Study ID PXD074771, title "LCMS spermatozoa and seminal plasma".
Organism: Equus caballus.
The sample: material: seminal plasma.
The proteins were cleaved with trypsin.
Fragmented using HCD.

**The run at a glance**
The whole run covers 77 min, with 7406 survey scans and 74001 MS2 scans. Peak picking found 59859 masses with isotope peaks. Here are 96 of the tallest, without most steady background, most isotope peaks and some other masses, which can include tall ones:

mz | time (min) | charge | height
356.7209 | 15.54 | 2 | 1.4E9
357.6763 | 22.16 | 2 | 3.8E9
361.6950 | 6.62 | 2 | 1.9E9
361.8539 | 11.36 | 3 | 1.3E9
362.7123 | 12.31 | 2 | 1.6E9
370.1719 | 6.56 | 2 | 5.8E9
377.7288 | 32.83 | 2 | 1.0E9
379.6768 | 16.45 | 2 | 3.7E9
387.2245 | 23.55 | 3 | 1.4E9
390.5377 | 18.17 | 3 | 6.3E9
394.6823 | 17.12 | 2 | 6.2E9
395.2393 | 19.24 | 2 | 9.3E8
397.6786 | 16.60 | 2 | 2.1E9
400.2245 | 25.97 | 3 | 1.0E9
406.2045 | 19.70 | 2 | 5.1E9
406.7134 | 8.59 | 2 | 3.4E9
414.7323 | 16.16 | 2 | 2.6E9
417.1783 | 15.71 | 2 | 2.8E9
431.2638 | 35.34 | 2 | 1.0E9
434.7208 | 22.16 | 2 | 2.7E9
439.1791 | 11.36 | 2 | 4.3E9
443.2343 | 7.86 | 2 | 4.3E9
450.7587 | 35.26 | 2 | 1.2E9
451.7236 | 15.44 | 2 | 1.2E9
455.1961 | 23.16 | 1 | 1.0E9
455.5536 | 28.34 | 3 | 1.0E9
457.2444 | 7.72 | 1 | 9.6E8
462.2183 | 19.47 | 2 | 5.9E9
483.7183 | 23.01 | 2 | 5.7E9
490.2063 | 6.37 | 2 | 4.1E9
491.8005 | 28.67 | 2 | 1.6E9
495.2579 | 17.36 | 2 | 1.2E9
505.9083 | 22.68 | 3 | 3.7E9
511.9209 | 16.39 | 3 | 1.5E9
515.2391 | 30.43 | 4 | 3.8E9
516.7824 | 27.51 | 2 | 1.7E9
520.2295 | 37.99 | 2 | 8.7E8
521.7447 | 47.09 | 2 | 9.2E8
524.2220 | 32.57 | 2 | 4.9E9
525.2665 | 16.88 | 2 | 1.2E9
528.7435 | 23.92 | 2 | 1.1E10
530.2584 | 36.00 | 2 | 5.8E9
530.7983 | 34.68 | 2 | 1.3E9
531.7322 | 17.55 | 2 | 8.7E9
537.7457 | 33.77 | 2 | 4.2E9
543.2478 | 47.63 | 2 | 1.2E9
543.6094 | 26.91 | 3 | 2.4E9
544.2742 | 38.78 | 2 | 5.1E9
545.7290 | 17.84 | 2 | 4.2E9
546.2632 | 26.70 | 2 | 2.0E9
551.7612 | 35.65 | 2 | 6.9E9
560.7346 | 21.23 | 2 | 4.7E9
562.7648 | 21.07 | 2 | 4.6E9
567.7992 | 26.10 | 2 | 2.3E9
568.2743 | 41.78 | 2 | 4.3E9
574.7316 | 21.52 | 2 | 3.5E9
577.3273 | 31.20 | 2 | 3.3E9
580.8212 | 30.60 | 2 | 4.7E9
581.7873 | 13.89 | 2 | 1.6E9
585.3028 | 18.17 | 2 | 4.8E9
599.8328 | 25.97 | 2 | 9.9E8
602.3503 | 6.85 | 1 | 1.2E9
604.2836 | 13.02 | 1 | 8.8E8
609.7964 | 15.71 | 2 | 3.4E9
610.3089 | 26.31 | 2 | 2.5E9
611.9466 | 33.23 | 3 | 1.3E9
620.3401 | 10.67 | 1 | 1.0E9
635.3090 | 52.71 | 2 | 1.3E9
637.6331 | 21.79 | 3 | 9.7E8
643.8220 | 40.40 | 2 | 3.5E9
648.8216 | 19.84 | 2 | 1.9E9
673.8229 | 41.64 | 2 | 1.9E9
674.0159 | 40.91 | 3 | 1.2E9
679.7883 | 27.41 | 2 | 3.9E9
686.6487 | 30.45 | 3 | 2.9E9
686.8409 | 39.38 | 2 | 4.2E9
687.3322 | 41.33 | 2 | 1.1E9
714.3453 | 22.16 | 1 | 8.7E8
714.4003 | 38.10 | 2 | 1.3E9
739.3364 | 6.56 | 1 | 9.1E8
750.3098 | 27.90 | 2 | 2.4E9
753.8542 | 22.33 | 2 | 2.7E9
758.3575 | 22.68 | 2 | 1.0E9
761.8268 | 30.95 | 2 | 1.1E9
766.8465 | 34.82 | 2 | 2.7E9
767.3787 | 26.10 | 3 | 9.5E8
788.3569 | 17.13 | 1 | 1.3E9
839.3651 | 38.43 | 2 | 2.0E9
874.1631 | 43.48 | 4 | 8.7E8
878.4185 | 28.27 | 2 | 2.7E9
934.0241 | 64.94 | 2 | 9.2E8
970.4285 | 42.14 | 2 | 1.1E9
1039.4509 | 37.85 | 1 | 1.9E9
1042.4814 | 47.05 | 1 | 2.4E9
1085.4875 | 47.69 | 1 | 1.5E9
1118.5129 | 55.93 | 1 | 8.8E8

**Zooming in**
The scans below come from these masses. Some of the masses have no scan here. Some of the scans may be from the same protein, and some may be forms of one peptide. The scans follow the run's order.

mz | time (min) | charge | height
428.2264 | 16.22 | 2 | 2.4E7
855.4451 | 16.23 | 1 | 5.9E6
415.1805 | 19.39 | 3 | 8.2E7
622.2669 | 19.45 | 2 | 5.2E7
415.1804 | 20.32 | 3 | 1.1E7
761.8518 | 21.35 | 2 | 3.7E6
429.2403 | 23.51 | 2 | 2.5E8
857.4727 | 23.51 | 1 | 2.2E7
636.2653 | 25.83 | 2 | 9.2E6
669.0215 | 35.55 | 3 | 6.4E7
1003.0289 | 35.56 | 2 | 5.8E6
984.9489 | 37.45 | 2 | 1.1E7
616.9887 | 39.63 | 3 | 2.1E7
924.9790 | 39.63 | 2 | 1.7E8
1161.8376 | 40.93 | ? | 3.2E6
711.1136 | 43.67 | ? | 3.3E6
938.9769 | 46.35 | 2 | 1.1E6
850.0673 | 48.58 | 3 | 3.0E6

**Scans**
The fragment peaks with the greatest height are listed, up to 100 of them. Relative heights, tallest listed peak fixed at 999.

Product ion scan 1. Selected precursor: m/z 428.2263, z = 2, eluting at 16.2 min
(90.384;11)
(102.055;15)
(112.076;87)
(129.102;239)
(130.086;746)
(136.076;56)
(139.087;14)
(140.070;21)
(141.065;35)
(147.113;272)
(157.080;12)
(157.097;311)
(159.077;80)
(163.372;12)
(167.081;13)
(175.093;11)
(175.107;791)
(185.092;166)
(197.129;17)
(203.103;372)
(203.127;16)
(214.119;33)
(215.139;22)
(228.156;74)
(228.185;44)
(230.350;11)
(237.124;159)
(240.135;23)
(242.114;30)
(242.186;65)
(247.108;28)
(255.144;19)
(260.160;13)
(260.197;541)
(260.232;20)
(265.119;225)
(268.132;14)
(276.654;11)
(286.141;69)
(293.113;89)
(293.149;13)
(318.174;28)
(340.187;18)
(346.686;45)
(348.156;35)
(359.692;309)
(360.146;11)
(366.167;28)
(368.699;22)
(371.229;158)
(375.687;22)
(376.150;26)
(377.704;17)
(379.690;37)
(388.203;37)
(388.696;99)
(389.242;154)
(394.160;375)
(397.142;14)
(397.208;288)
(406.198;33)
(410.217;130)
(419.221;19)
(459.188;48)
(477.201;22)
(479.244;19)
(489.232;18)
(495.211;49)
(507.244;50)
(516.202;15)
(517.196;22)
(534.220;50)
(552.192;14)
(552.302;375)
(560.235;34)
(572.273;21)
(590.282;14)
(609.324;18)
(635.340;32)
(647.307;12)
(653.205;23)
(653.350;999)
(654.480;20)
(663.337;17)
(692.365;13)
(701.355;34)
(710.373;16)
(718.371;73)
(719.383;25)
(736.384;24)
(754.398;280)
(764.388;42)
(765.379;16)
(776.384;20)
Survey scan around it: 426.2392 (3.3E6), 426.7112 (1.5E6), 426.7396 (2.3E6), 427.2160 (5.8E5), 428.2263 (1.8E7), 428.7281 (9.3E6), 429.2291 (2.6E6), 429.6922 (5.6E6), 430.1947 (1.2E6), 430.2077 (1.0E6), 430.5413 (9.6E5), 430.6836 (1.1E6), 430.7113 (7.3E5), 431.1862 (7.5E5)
Marked peaks: 102.055 -> imm. E, 129.102 -> y1-18, 130.086 -> y1-17, 136.076 -> imm. Y, 147.113 -> y1, 175.107 -> a2, 185.092 -> b2-18, 203.103 -> b2, 237.124 -> TY-28 internal, 242.186 -> y2-18, 247.108 -> TY-18 internal, 260.197 -> y2, 265.119 -> TY internal, 276.654 -> y4(2+), 286.141 -> b3-18, 293.113 -> YE internal, 318.174 -> y5-18(2+), 348.156 -> TTY-18 internal, 366.167 -> TTY internal, 368.699 -> y6-18(2+), 371.229 -> y3-18, 376.150 -> TYE-18 internal, 377.704 -> y6(2+), 389.242 -> y3, 394.160 -> TYE internal, 406.198 -> YEL internal, 419.221 -> p-18(2+), 495.211 -> TTYE internal, 507.244 -> TYEL internal, 552.302 -> y4, 635.340 -> y5-18, 653.350 -> y5, 736.384 -> y6-18, 754.398 -> y6
Match: TTTYELK (firm, 99%)
Source protein: Lipocalin 2 (LCN2, A0A9L0SLH9)

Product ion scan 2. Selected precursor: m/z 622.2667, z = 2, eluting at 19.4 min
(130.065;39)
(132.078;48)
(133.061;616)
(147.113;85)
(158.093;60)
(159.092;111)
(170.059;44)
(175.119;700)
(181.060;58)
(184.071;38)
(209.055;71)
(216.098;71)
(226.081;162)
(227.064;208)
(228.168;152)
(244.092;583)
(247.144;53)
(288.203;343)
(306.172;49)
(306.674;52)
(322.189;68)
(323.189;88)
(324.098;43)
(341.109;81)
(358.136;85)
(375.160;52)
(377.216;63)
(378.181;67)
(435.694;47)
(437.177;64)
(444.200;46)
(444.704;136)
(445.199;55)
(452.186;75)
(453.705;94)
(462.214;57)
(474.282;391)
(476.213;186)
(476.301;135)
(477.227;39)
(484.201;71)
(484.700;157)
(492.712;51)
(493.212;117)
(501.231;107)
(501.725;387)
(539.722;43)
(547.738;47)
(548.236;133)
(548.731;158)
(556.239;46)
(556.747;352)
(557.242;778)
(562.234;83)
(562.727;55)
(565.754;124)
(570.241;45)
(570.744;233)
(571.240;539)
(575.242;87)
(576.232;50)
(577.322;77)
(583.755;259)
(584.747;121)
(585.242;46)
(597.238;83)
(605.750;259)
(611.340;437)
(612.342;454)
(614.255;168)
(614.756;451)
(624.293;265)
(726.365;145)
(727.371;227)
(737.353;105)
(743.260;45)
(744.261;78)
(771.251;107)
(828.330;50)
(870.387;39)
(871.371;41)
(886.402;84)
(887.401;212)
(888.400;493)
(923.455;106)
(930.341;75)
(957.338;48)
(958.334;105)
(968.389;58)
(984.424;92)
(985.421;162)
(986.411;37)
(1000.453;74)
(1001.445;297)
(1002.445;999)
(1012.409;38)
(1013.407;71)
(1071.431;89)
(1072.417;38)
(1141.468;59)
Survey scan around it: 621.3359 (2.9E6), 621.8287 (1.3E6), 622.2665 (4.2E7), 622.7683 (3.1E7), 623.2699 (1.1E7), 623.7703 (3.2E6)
Marked peaks: 158.093 -> y1-17, 159.092 -> imm. W, 175.119 -> y1, 216.098 -> a2, 226.081 -> b2-18, 227.064 -> b2-17, 244.092 -> b2, 288.203 -> y2, 306.172 -> y4(2+), 341.109 -> b3-17, 358.136 -> b3, 474.282 -> y3, 556.239 -> y8-17(2+), 611.340 -> y4, 726.365 -> y5, 886.402 -> y6
Match: DQNC[Carbamidomethyl]DHWIR (firm, 99%)
Source protein: Lipocalin 2 (LCN2, A0A9L0SLH9)

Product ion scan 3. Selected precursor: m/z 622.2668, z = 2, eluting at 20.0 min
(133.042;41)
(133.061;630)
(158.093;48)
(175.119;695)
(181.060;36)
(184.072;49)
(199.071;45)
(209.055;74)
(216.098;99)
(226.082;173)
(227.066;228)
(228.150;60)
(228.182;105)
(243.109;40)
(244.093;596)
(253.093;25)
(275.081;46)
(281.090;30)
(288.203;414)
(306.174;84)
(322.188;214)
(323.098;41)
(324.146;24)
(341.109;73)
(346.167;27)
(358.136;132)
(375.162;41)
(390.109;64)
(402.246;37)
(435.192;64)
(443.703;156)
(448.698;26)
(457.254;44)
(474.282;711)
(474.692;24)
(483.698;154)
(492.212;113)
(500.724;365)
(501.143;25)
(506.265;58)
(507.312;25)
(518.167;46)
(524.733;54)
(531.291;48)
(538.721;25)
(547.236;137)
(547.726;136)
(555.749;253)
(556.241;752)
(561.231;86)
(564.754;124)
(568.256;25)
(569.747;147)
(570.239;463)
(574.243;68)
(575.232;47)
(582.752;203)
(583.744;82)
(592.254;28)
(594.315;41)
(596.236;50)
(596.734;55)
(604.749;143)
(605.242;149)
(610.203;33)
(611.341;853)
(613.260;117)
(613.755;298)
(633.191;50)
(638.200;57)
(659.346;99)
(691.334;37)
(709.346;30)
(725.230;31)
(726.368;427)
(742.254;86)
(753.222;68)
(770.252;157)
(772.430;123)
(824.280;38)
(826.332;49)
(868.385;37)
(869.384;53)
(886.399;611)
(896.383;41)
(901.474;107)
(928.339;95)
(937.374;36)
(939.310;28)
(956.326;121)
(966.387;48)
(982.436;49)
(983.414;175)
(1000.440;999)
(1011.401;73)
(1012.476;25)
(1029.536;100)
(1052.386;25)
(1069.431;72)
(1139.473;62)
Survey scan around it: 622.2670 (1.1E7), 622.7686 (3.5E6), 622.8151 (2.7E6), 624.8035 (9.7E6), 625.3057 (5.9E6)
Same precursor as scan 2. Recurring here: that scan's b3, y1, y2, y3, y4, y4(2+), y5 and y6.
Marked peaks: 133.042 -> imm. C(cam), 158.093 -> y1-17, 175.119 -> y1, 216.098 -> a2, 226.082 -> b2-18, 227.066 -> b2-17, 243.109 -> QN internal, 244.093 -> b2, 253.093 -> DH internal, 275.081 -> NC[Carbamidomethyl] internal, 288.203 -> y2, 306.174 -> y4(2+), 324.146 -> HW internal, 341.109 -> b3-17, 358.136 -> b3, 390.109 -> NC[Carbamidomethyl]D internal, 435.192 -> y6-17(2+), 443.703 -> y6(2+), 457.254 -> y3-17, 474.282 -> y3, 492.212 -> y7-17(2+), 500.724 -> y7(2+), 501.143 -> b4-17, 518.167 -> b4, 555.749 -> y8-18(2+), 556.241 -> y8-17(2+), 564.754 -> y8(2+), 594.315 -> y4-17, 611.341 -> y4, 613.260 -> p-18(2+), 613.755 -> p-17(2+), 633.191 -> b5, 709.346 -> y5-17, 726.368 -> y5, 742.254 -> a6, 753.222 -> b6-17, 770.252 -> b6, 868.385 -> y6-18, 886.399 -> y6, 928.339 -> a7, 939.310 -> b7-17, 956.326 -> b7, 982.436 -> y7-18, 983.414 -> y7-17, 1000.440 -> y7, 1052.386 -> b8-17
Match: DQNC[Carbamidomethyl]DHWIR (firm, 99%)
Source protein: Lipocalin 2 (LCN2, A0A9L0SLH9)

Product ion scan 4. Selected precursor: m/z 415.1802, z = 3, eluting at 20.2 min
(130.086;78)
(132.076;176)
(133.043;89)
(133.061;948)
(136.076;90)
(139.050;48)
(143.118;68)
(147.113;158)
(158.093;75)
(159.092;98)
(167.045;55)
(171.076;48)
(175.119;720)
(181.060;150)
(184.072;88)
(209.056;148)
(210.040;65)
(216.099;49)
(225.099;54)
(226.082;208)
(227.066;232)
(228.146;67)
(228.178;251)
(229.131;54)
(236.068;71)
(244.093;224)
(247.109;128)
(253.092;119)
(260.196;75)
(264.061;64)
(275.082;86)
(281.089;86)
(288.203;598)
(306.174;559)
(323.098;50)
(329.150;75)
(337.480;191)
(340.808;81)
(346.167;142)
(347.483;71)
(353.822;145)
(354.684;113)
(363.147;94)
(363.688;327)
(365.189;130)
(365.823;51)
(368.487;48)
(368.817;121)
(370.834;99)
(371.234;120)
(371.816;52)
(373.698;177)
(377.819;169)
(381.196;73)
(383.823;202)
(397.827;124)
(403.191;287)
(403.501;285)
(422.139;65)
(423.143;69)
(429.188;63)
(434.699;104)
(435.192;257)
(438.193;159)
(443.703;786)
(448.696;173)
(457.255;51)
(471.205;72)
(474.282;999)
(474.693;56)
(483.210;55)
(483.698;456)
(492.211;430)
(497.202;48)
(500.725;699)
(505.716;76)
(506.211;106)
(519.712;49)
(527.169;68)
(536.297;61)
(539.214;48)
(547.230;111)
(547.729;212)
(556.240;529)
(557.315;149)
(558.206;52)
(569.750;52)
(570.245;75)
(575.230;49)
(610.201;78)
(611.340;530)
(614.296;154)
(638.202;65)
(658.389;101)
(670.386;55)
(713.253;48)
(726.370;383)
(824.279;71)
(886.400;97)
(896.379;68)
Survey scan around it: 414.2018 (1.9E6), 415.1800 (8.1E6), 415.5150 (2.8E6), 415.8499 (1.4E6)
The same neutral mass as scan 2, in a different charge state. The peaks in common include scan 2's b2, y1, y2, y3, y4, y4(2+), y5 and y6.
Marked peaks: 133.043 -> imm. C(cam), 158.093 -> y1-17, 159.092 -> imm. W, 175.119 -> y1, 216.099 -> a2, 225.099 -> DH-28 internal, 226.082 -> b2-18, 227.066 -> b2-17, 229.131 -> y3-17(2+), 244.093 -> b2, 253.092 -> DH internal, 275.082 -> NC[Carbamidomethyl] internal, 288.203 -> y2, 306.174 -> y4(2+), 354.684 -> y5-18(2+), 363.688 -> y5(2+), 434.699 -> y6-18(2+), 435.192 -> y6-17(2+), 443.703 -> y6(2+), 457.255 -> y3-17, 474.282 -> y3, 492.211 -> y7-17(2+), 500.725 -> y7(2+), 527.169 -> NC[Carbamidomethyl]DH internal, 556.240 -> y8-17(2+), 611.340 -> y4, 726.370 -> y5, 886.400 -> y6
Match: DQNC[Carbamidomethyl]DHWIR (firm, 99%)
Source protein: Lipocalin 2 (LCN2, A0A9L0SLH9)

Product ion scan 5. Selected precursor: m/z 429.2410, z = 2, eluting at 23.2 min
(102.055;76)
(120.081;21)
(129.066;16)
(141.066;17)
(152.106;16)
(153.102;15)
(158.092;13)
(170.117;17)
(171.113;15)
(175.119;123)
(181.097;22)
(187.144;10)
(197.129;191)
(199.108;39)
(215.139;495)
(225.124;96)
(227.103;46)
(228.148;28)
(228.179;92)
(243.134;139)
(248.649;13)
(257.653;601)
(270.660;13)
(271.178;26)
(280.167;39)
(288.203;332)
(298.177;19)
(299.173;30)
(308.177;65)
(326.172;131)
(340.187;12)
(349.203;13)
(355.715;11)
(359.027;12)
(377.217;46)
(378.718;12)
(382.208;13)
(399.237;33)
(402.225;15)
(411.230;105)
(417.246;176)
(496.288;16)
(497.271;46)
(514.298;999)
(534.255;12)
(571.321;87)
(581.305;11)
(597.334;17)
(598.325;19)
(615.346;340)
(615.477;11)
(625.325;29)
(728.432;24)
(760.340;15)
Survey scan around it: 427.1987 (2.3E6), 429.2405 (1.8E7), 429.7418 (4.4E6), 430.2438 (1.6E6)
Marked peaks: 102.055 -> a1, 158.092 -> y1-17, 171.113 -> TP-28 internal, 175.119 -> y1, 181.097 -> TP-18 internal, 199.108 -> TP internal, 215.139 -> a2, 225.124 -> b2-18, 227.103 -> PE internal, 243.134 -> b2, 248.649 -> y4-18(2+), 257.653 -> y4(2+), 271.178 -> y2-17, 288.203 -> y2, 299.173 -> y5-18(2+), 308.177 -> y5(2+), 326.172 -> b3-18, 340.187 -> PEL internal, 355.715 -> y6-18(2+), 399.237 -> y3-18, 417.246 -> y3, 496.288 -> y4-18, 497.271 -> y4-17, 514.298 -> y4, 597.334 -> y5-18, 598.325 -> y5-17, 615.346 -> y5, 728.432 -> y6
Match: ELTPELR (firm, 99%)
Source protein: Lipocalin 2 (LCN2, A0A9L0SLH9)

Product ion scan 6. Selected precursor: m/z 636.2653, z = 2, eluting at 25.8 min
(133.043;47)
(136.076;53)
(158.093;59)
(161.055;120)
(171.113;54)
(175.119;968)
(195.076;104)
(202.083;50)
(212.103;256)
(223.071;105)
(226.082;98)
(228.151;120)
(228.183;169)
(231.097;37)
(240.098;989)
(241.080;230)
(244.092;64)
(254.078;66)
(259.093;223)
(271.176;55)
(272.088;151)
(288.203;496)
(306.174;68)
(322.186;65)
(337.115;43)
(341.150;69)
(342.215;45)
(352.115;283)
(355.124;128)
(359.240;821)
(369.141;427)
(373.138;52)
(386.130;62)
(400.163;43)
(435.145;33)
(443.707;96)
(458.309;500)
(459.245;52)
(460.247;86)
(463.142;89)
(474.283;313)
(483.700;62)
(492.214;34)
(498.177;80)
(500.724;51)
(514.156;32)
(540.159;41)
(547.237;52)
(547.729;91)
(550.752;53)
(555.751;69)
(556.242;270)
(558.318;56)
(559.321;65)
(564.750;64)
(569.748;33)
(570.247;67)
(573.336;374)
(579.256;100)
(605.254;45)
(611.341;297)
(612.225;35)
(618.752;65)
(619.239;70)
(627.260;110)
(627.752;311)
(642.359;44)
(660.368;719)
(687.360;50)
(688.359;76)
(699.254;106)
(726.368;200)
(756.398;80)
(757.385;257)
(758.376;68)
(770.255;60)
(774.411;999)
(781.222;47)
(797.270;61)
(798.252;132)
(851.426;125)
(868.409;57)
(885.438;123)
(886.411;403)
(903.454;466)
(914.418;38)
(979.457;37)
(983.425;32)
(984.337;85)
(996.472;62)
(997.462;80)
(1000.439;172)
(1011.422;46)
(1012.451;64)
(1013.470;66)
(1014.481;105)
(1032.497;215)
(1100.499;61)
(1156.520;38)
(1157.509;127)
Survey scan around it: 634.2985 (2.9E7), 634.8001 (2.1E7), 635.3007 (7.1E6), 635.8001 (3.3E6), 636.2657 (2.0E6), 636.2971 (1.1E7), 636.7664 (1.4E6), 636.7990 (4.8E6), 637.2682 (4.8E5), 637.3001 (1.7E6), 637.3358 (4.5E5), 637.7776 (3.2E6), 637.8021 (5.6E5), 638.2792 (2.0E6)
Relative to scan 3, this peptide measures about 28.00 Da heavier. Recurring here: that scan's y3, y4, y4(2+), y5, y6(2+), y7, y7(2+) and y8(2+). Moved by the same mass: that scan's b2 to 272.088, b3 to 386.130, b6 to 798.252, b7 to 984.337.
Marked peaks: 133.043 -> imm. C(cam), 158.093 -> y1-17, 175.119 -> y1, 244.092 -> a2, 254.078 -> b2-18, 271.176 -> y2-17, 272.088 -> b2, 288.203 -> y2, 306.174 -> y4(2+), 386.130 -> b3, 443.707 -> y6(2+), 474.283 -> y3, 492.214 -> y7-17(2+), 500.724 -> y7(2+), 555.751 -> y8-18(2+), 556.242 -> y8-17(2+), 564.750 -> y8(2+), 611.341 -> y4, 627.260 -> p-18(2+), 627.752 -> p-17(2+), 726.368 -> y5, 770.255 -> a6, 781.222 -> b6-17, 798.252 -> b6, 983.425 -> y7-17, 984.337 -> b7, 1000.439 -> y7
Match: [Formyl]-DQNC[Carbamidomethyl]DHWIR (good, 90%)
Source protein: Lipocalin 2 (LCN2, A0A9L0SLH9)

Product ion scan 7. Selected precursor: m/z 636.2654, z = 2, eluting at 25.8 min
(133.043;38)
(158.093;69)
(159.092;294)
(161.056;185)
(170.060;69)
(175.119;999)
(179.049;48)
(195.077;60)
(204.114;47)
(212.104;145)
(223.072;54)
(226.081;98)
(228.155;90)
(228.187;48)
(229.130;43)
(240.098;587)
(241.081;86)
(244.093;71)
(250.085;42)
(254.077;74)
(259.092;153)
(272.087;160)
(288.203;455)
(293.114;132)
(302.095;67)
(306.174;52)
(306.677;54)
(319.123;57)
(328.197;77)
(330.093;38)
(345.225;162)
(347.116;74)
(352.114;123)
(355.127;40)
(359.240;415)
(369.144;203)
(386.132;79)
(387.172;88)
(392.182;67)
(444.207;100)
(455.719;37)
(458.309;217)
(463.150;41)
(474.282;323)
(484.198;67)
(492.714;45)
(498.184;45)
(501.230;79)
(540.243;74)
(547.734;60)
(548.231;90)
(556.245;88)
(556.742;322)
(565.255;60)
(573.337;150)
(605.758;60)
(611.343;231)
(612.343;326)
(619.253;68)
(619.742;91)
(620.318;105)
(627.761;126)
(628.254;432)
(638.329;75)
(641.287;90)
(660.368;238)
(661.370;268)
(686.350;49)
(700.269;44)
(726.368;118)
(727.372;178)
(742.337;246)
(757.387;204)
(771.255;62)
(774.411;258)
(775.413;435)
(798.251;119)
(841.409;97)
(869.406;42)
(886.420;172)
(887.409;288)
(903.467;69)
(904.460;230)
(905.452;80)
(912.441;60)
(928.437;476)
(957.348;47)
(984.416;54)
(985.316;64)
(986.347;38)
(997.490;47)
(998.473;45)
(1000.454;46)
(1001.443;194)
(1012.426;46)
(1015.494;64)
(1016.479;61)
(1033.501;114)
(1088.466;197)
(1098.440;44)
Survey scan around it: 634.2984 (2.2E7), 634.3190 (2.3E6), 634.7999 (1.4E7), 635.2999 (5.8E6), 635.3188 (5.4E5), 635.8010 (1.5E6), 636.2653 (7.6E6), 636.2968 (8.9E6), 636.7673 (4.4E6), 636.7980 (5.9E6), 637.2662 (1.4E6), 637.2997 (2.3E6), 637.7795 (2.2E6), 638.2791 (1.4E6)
Same precursor as scan 6 and at about the same time. Recurring here: that scan's b3, b6, y1, y2, y3, y4, y4(2+) and y5.
Marked peaks: 133.043 -> imm. C(cam), 158.093 -> y1-17, 159.092 -> imm. W, 175.119 -> y1, 244.093 -> a2, 254.077 -> b2-18, 272.087 -> b2, 288.203 -> y2, 306.174 -> y4(2+), 386.132 -> b3, 474.282 -> y3, 556.245 -> y8-17(2+), 611.343 -> y4, 726.368 -> y5, 798.251 -> b6
Match: [Formyl]-DQNC[Carbamidomethyl]DHWIR (good, 85%); else something else (speculative, 15%)
Source protein: Lipocalin 2 (LCN2, A0A9L0SLH9)

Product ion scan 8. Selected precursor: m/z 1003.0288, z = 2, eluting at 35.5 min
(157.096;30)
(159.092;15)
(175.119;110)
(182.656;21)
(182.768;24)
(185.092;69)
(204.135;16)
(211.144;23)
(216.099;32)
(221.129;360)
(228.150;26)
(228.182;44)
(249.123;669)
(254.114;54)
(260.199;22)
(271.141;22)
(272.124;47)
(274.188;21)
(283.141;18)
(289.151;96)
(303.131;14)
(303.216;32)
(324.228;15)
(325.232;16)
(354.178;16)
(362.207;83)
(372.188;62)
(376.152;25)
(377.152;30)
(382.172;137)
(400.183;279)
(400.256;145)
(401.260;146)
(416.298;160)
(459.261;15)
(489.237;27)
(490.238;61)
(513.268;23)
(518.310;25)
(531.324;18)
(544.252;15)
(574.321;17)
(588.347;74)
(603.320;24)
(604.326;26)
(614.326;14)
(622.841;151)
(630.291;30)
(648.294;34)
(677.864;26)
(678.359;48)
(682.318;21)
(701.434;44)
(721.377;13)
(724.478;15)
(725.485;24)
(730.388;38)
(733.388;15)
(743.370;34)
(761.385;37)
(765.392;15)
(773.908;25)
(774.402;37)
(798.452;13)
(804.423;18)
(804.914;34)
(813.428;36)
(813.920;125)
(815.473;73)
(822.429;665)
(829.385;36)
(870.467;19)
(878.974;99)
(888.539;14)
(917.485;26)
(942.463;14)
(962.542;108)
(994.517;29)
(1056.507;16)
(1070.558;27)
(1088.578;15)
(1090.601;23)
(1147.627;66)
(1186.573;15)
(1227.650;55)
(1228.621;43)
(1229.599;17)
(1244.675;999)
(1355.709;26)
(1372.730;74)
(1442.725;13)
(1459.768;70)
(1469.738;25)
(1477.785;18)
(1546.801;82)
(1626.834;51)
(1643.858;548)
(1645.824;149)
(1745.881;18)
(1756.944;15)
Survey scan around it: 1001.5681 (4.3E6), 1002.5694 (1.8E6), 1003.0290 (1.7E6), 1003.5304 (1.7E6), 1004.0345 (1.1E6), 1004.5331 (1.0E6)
Marked peaks: 157.096 -> PS-28 internal, 175.119 -> y1, 185.092 -> PS internal, 211.144 -> IP internal, 216.099 -> SQ internal, 221.129 -> a2, 249.123 -> b2, 254.114 -> PSS-18 internal, 272.124 -> PSS internal, 283.141 -> QPG internal, 303.131 -> SSQ internal, 303.216 -> y2, 362.207 -> b3, 400.183 -> PSSQ internal, 416.298 -> y3, 459.261 -> b4, 531.324 -> y4, 544.252 -> PGQFN internal, 574.321 -> y10(2+), 588.347 -> y5, 614.326 -> y11-17(2+), 622.841 -> y11(2+), 677.864 -> y12-18(2+), 678.359 -> y12-17(2+), 701.434 -> y6, 721.377 -> y13-18(2+), 730.388 -> y13(2+), 733.388 -> a7, 743.370 -> b7-18, 761.385 -> b7, 765.392 -> y14-17(2+), 773.908 -> y14(2+), 798.452 -> y7-17, 813.428 -> y15-18(2+), 813.920 -> y15-17(2+), 815.473 -> y7, 822.429 -> y15(2+), 870.467 -> y16-17(2+), 878.974 -> y16(2+), 962.542 -> y8, 994.517 -> p-17(2+), 1090.601 -> y9, 1147.627 -> y10, 1227.650 -> y11-17, 1244.675 -> y11, 1355.709 -> y12-17, 1372.730 -> y12, 1442.725 -> y13-17, 1459.768 -> y13, 1546.801 -> y14, 1626.834 -> y15-17, 1643.858 -> y15, 1756.944 -> y16
Match: TFIPSSQPGQFNLGDIKR (firm, 99%)
Source protein: Lipocalin 2 (LCN2, A0A9L0SLH9)

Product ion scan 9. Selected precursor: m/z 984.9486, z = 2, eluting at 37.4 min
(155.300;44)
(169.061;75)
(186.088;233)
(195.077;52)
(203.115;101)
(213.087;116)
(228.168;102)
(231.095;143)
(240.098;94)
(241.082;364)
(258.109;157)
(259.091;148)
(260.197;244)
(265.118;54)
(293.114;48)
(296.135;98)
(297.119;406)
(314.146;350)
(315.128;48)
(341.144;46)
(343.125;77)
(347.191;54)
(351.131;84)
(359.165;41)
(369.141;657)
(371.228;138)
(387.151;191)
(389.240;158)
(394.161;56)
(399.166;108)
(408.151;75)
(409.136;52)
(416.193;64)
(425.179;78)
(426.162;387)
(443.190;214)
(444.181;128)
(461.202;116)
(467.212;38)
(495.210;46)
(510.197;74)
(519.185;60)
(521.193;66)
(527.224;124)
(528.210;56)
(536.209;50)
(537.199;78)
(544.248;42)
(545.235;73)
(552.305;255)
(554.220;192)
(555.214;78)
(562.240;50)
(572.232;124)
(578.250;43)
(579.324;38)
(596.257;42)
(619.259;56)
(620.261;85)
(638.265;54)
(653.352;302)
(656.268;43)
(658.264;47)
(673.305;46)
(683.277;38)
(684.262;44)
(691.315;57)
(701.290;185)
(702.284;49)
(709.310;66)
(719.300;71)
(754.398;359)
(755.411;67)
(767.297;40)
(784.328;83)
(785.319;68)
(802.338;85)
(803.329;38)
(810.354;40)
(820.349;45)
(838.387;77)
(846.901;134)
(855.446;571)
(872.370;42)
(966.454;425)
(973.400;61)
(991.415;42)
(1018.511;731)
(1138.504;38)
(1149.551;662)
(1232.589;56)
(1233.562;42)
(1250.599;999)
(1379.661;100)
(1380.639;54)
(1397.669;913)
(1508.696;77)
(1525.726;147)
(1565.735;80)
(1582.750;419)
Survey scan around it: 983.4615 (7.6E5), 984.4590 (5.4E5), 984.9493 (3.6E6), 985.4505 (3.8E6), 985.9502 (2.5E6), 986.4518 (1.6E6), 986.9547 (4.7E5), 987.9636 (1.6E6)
Compared with scan 1, the neutral mass is about 1113.44 Da heavier. The peaks in common include that scan's y2, y3, y4, y5 and y6.
Marked peaks: 186.088 -> QG internal, 231.095 -> a2, 240.098 -> EQ-18 internal, 241.082 -> b2-18, 258.109 -> EQ internal, 259.091 -> b2, 260.197 -> y2, 265.118 -> YT internal, 293.114 -> YE internal, 297.119 -> EQG-18 internal, 314.146 -> QGQ internal, 315.128 -> EQG internal, 369.141 -> b3-18, 371.228 -> y3-18, 387.151 -> b3, 389.240 -> y3, 394.161 -> TYE internal, 426.162 -> b4-18, 443.190 -> EQGQ internal, 467.212 -> YTTT internal, 495.210 -> TTYE internal, 552.305 -> y4, 554.220 -> b5-18, 572.232 -> b5, 653.352 -> y5, 701.290 -> b6-18, 719.300 -> b6, 754.398 -> y6, 802.338 -> b7-18, 803.329 -> b7-17, 820.349 -> b7, 846.901 -> y14-18(2+), 855.446 -> y7, 1018.511 -> y8, 1149.551 -> y9, 1232.589 -> y10-18, 1233.562 -> y10-17, 1250.599 -> y10, 1379.661 -> y11-18, 1380.639 -> y11-17, 1397.669 -> y11, 1508.696 -> y12-17, 1525.726 -> y12, 1565.735 -> y13-17, 1582.750 -> y13
Match: EEQGQFTMYTTTYELK (firm, 99%)
Source protein: Lipocalin 2 (LCN2, A0A9L0SLH9)

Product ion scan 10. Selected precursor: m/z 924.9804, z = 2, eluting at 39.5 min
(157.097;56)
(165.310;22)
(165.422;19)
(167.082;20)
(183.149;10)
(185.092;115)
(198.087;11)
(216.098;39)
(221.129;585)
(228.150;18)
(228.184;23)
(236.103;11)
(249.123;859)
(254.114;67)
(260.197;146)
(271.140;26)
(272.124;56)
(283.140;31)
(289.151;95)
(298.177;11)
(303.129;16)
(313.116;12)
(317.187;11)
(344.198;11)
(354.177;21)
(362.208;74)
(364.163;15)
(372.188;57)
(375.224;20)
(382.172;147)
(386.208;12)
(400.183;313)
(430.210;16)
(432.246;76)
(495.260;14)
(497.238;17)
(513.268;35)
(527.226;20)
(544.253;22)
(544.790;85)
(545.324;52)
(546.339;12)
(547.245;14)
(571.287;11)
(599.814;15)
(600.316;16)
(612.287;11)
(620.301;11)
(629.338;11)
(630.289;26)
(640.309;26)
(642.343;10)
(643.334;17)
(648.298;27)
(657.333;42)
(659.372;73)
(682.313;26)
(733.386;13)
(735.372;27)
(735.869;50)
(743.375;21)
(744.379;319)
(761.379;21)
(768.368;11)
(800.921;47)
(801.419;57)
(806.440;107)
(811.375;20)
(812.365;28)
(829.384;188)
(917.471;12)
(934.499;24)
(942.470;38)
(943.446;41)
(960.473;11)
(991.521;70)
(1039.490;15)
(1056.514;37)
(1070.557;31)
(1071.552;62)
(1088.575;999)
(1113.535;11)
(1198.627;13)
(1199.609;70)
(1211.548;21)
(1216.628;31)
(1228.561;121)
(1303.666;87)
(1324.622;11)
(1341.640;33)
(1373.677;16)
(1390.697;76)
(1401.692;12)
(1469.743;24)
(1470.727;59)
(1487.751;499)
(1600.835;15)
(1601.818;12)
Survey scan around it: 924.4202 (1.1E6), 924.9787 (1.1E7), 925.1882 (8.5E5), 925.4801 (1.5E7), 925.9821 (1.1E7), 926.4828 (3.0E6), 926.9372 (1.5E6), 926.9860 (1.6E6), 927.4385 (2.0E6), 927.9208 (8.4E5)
Against scan 8, this peptide measures about 156.10 Da lighter. Shared peaks include that scan's b2, b3 and b7. Moved by the same mass: that scan's y3 to 260.197 (y2 here), y4 to 375.224 (y3 here), y5 to 432.246 (y4 here), y6 to 545.324 (y5 here), y7 to 659.372 (y6 here).
Marked peaks: 157.097 -> PS-28 internal, 167.082 -> PS-18 internal, 185.092 -> PS internal, 198.087 -> SQ-18 internal, 216.098 -> SQ internal, 221.129 -> a2, 249.123 -> b2, 254.114 -> PSS-18 internal, 260.197 -> y2, 272.124 -> PSS internal, 283.140 -> QPG internal, 298.177 -> IPS internal, 303.129 -> SSQ internal, 344.198 -> b3-18, 362.208 -> b3, 375.224 -> y3, 400.183 -> PSSQ internal, 430.210 -> PGQF internal, 432.246 -> y4, 497.238 -> PSSQP internal, 544.253 -> PGQFN internal, 544.790 -> y10(2+), 545.324 -> y5, 599.814 -> y11-18(2+), 600.316 -> y11-18(2+) iso1, 642.343 -> y6-17, 643.334 -> y12-18(2+), 657.333 -> PGQFNL internal, 659.372 -> y6, 733.386 -> a7, 735.372 -> y14-18(2+), 735.869 -> y14-17(2+), 743.375 -> b7-18, 744.379 -> y14(2+), 761.379 -> b7, 800.921 -> y15(2+), 801.419 -> y15(2+) iso1, 806.440 -> y7, 917.471 -> y8-17, 934.499 -> y8, 991.521 -> y9, 1070.557 -> y10-18, 1071.552 -> y10-17, 1088.575 -> y10, 1198.627 -> y11-18, 1199.609 -> y11-17, 1216.628 -> y11, 1303.666 -> y12, 1373.677 -> y13-17, 1390.697 -> y13, 1469.743 -> y14-18, 1470.727 -> y14-17, 1487.751 -> y14, 1600.835 -> y15
Match: TFIPSSQPGQFNLGDIK (firm, 99%)
Source protein: Lipocalin 2 (LCN2, A0A9L0SLH9)

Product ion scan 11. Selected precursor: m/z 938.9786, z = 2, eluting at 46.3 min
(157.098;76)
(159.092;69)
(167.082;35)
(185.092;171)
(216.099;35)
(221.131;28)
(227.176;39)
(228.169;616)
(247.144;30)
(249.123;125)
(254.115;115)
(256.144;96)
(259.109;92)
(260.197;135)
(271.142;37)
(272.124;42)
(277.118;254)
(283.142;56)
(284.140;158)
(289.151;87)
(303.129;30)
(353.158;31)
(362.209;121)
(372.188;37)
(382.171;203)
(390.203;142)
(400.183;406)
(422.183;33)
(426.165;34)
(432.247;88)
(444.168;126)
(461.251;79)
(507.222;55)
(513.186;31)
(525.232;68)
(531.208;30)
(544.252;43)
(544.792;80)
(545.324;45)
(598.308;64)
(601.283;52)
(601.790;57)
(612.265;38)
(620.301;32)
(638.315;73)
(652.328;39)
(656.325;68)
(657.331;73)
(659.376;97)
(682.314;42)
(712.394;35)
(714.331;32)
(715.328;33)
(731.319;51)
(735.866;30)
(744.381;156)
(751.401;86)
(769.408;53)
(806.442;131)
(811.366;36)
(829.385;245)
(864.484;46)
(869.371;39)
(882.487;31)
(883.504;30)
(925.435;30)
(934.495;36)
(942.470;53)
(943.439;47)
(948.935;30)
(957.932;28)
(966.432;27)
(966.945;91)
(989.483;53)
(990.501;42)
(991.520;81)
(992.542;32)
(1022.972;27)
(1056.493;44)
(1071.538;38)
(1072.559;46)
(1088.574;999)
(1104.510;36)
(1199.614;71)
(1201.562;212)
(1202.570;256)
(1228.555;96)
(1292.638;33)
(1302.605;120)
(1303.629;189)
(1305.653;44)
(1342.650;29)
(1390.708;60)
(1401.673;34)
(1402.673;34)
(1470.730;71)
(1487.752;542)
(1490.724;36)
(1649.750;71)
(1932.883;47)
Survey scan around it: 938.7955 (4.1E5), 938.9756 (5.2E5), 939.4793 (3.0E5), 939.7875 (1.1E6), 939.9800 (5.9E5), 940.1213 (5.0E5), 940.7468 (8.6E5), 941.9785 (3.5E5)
Relative to scan 10, the neutral mass is about 28.00 Da heavier. The peaks in common include scan 10's y7, y8, y9, y10, y10(2+), y13, y14 and y14(2+). Moved by the same mass: scan 10's b2 to 277.118, b3 to 390.203.
Marked peaks: 157.098 -> PS-28 internal, 167.082 -> PS-18 internal, 185.092 -> PS internal, 216.099 -> SQ internal, 249.123 -> a2, 254.115 -> PSS-18 internal, 259.109 -> b2-18, 260.197 -> y2, 272.124 -> PSS internal, 277.118 -> b2, 283.142 -> QPG internal, 303.129 -> SSQ internal, 362.209 -> a3, 372.188 -> b3-18, 390.203 -> b3, 400.183 -> PSSQ internal, 432.247 -> y4, 544.252 -> PGQFN internal, 544.792 -> y10(2+), 545.324 -> y5, 652.328 -> y12(2+), 659.376 -> y6, 735.866 -> y14-17(2+), 744.381 -> y14(2+), 806.442 -> y7, 925.435 -> b9-18, 934.495 -> y8, 943.439 -> b9, 991.520 -> y9, 1071.538 -> y10-17, 1088.574 -> y10, 1199.614 -> y11-17, 1201.562 -> b11-17, 1202.570 -> b11-17 iso1, 1390.708 -> y13, 1470.730 -> y14-17, 1487.752 -> y14
Match: [Formyl]-TFIPSSQPGQFNLGDIK (good, 85%); else something else (speculative, 15%)
Source protein: Lipocalin 2 (LCN2, A0A9L0SLH9)

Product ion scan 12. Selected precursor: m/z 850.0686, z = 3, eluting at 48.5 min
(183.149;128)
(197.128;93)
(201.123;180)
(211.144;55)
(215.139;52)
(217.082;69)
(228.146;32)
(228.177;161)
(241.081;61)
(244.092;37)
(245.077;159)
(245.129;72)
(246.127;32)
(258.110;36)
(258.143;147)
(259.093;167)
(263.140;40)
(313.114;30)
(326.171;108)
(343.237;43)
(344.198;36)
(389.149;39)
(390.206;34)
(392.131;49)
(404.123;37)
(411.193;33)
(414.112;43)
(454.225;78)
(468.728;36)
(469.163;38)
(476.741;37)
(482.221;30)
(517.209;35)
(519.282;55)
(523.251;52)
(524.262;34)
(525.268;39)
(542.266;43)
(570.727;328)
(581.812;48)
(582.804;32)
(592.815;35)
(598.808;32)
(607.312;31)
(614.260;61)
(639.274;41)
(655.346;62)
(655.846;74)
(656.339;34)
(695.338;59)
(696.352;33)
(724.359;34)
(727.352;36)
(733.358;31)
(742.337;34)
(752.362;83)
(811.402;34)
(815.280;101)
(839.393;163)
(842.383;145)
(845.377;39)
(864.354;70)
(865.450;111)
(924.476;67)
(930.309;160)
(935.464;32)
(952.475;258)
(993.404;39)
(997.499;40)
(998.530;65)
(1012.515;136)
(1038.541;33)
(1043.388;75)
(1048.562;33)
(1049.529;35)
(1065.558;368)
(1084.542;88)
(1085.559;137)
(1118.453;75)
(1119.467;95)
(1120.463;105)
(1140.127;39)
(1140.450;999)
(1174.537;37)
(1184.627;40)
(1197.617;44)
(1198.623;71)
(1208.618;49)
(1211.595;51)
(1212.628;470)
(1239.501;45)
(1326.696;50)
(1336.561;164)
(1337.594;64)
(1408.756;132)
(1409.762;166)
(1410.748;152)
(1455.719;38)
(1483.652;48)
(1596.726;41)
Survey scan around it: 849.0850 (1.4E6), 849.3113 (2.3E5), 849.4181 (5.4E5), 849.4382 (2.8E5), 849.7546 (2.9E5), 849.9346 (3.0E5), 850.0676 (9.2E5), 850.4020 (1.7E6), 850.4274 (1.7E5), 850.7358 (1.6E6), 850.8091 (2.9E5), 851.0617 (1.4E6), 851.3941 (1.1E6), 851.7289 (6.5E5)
Marked peaks: 183.149 -> PI-28 internal, 197.128 -> PV internal, 201.123 -> b2, 211.144 -> PI internal, 215.139 -> LT internal, 217.082 -> TD internal, 244.092 -> DQ internal, 245.129 -> FP internal, 258.143 -> b3, 259.093 -> y2-18, 326.171 -> PID internal, 344.198 -> FPV internal, 404.123 -> DQC[Carbamidomethyl] internal, 411.193 -> b8-18(2+), 414.112 -> y3, 476.741 -> b9(2+), 517.209 -> IDQC[Carbamidomethyl] internal, 614.260 -> PIDQC[Carbamidomethyl] internal, 655.346 -> b12(2+), 655.846 -> b12(2+) iso1, 815.280 -> y6, 839.393 -> b8, 924.476 -> a9, 930.309 -> y7, 952.475 -> b9, 1043.388 -> y8, 1065.558 -> b10, 1140.450 -> y9, 1174.537 -> y20(2+), 1184.627 -> a11, 1212.628 -> b11, 1239.501 -> y10, 1336.561 -> y11, 1408.756 -> b13, 1409.762 -> b13 iso1, 1483.652 -> y12, 1596.726 -> y13
Match: SLGLTDDHIIFPVPIDQC[Carbamidomethyl]IDEE with a sodium ion in place of a proton (+21.982 Da) (unlocalised) (good, 90%)
Source protein: Lipocalin 2 (LCN2, A0A9L0SLH9)

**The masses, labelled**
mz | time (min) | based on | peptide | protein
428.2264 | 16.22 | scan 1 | TTTYELK | LCN2
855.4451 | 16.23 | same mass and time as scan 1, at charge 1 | TTTYELK | LCN2
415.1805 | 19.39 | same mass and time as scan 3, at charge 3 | DQNC[Carbamidomethyl]DHWIR | LCN2
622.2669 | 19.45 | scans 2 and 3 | DQNC[Carbamidomethyl]DHWIR | LCN2
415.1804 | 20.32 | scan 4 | DQNC[Carbamidomethyl]DHWIR | LCN2
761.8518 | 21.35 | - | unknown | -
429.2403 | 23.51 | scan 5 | ELTPELR | LCN2
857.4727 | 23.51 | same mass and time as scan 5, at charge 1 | ELTPELR | LCN2
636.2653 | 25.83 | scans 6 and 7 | [Formyl]-DQNC[Carbamidomethyl]DHWIR | LCN2
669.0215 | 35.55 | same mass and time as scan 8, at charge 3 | TFIPSSQPGQFNLGDIKR | LCN2
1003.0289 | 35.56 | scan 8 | TFIPSSQPGQFNLGDIKR | LCN2
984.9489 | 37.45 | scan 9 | EEQGQFTMYTTTYELK | LCN2
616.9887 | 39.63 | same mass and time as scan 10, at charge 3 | TFIPSSQPGQFNLGDIK | LCN2
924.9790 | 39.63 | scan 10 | TFIPSSQPGQFNLGDIK | LCN2
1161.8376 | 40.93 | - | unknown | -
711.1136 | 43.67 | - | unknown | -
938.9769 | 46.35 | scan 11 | [Formyl]-TFIPSSQPGQFNLGDIK | LCN2
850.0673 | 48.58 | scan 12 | SLGLTDDHIIFPVPIDQC[Carbamidomethyl]IDEE plus a sodium ion in place of a proton (+21.982 Da), site not determined | LCN2

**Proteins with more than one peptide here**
- Scans 1, 2, 3, 4, 5, 6, 7, 8, 9, 10, 11 and 12: 7 peptides of Lipocalin 2 (LCN2, A0A9L0SLH9). These scans cover residues 172-187, 201-227, 271-277 and 286-307 of its 307 residues.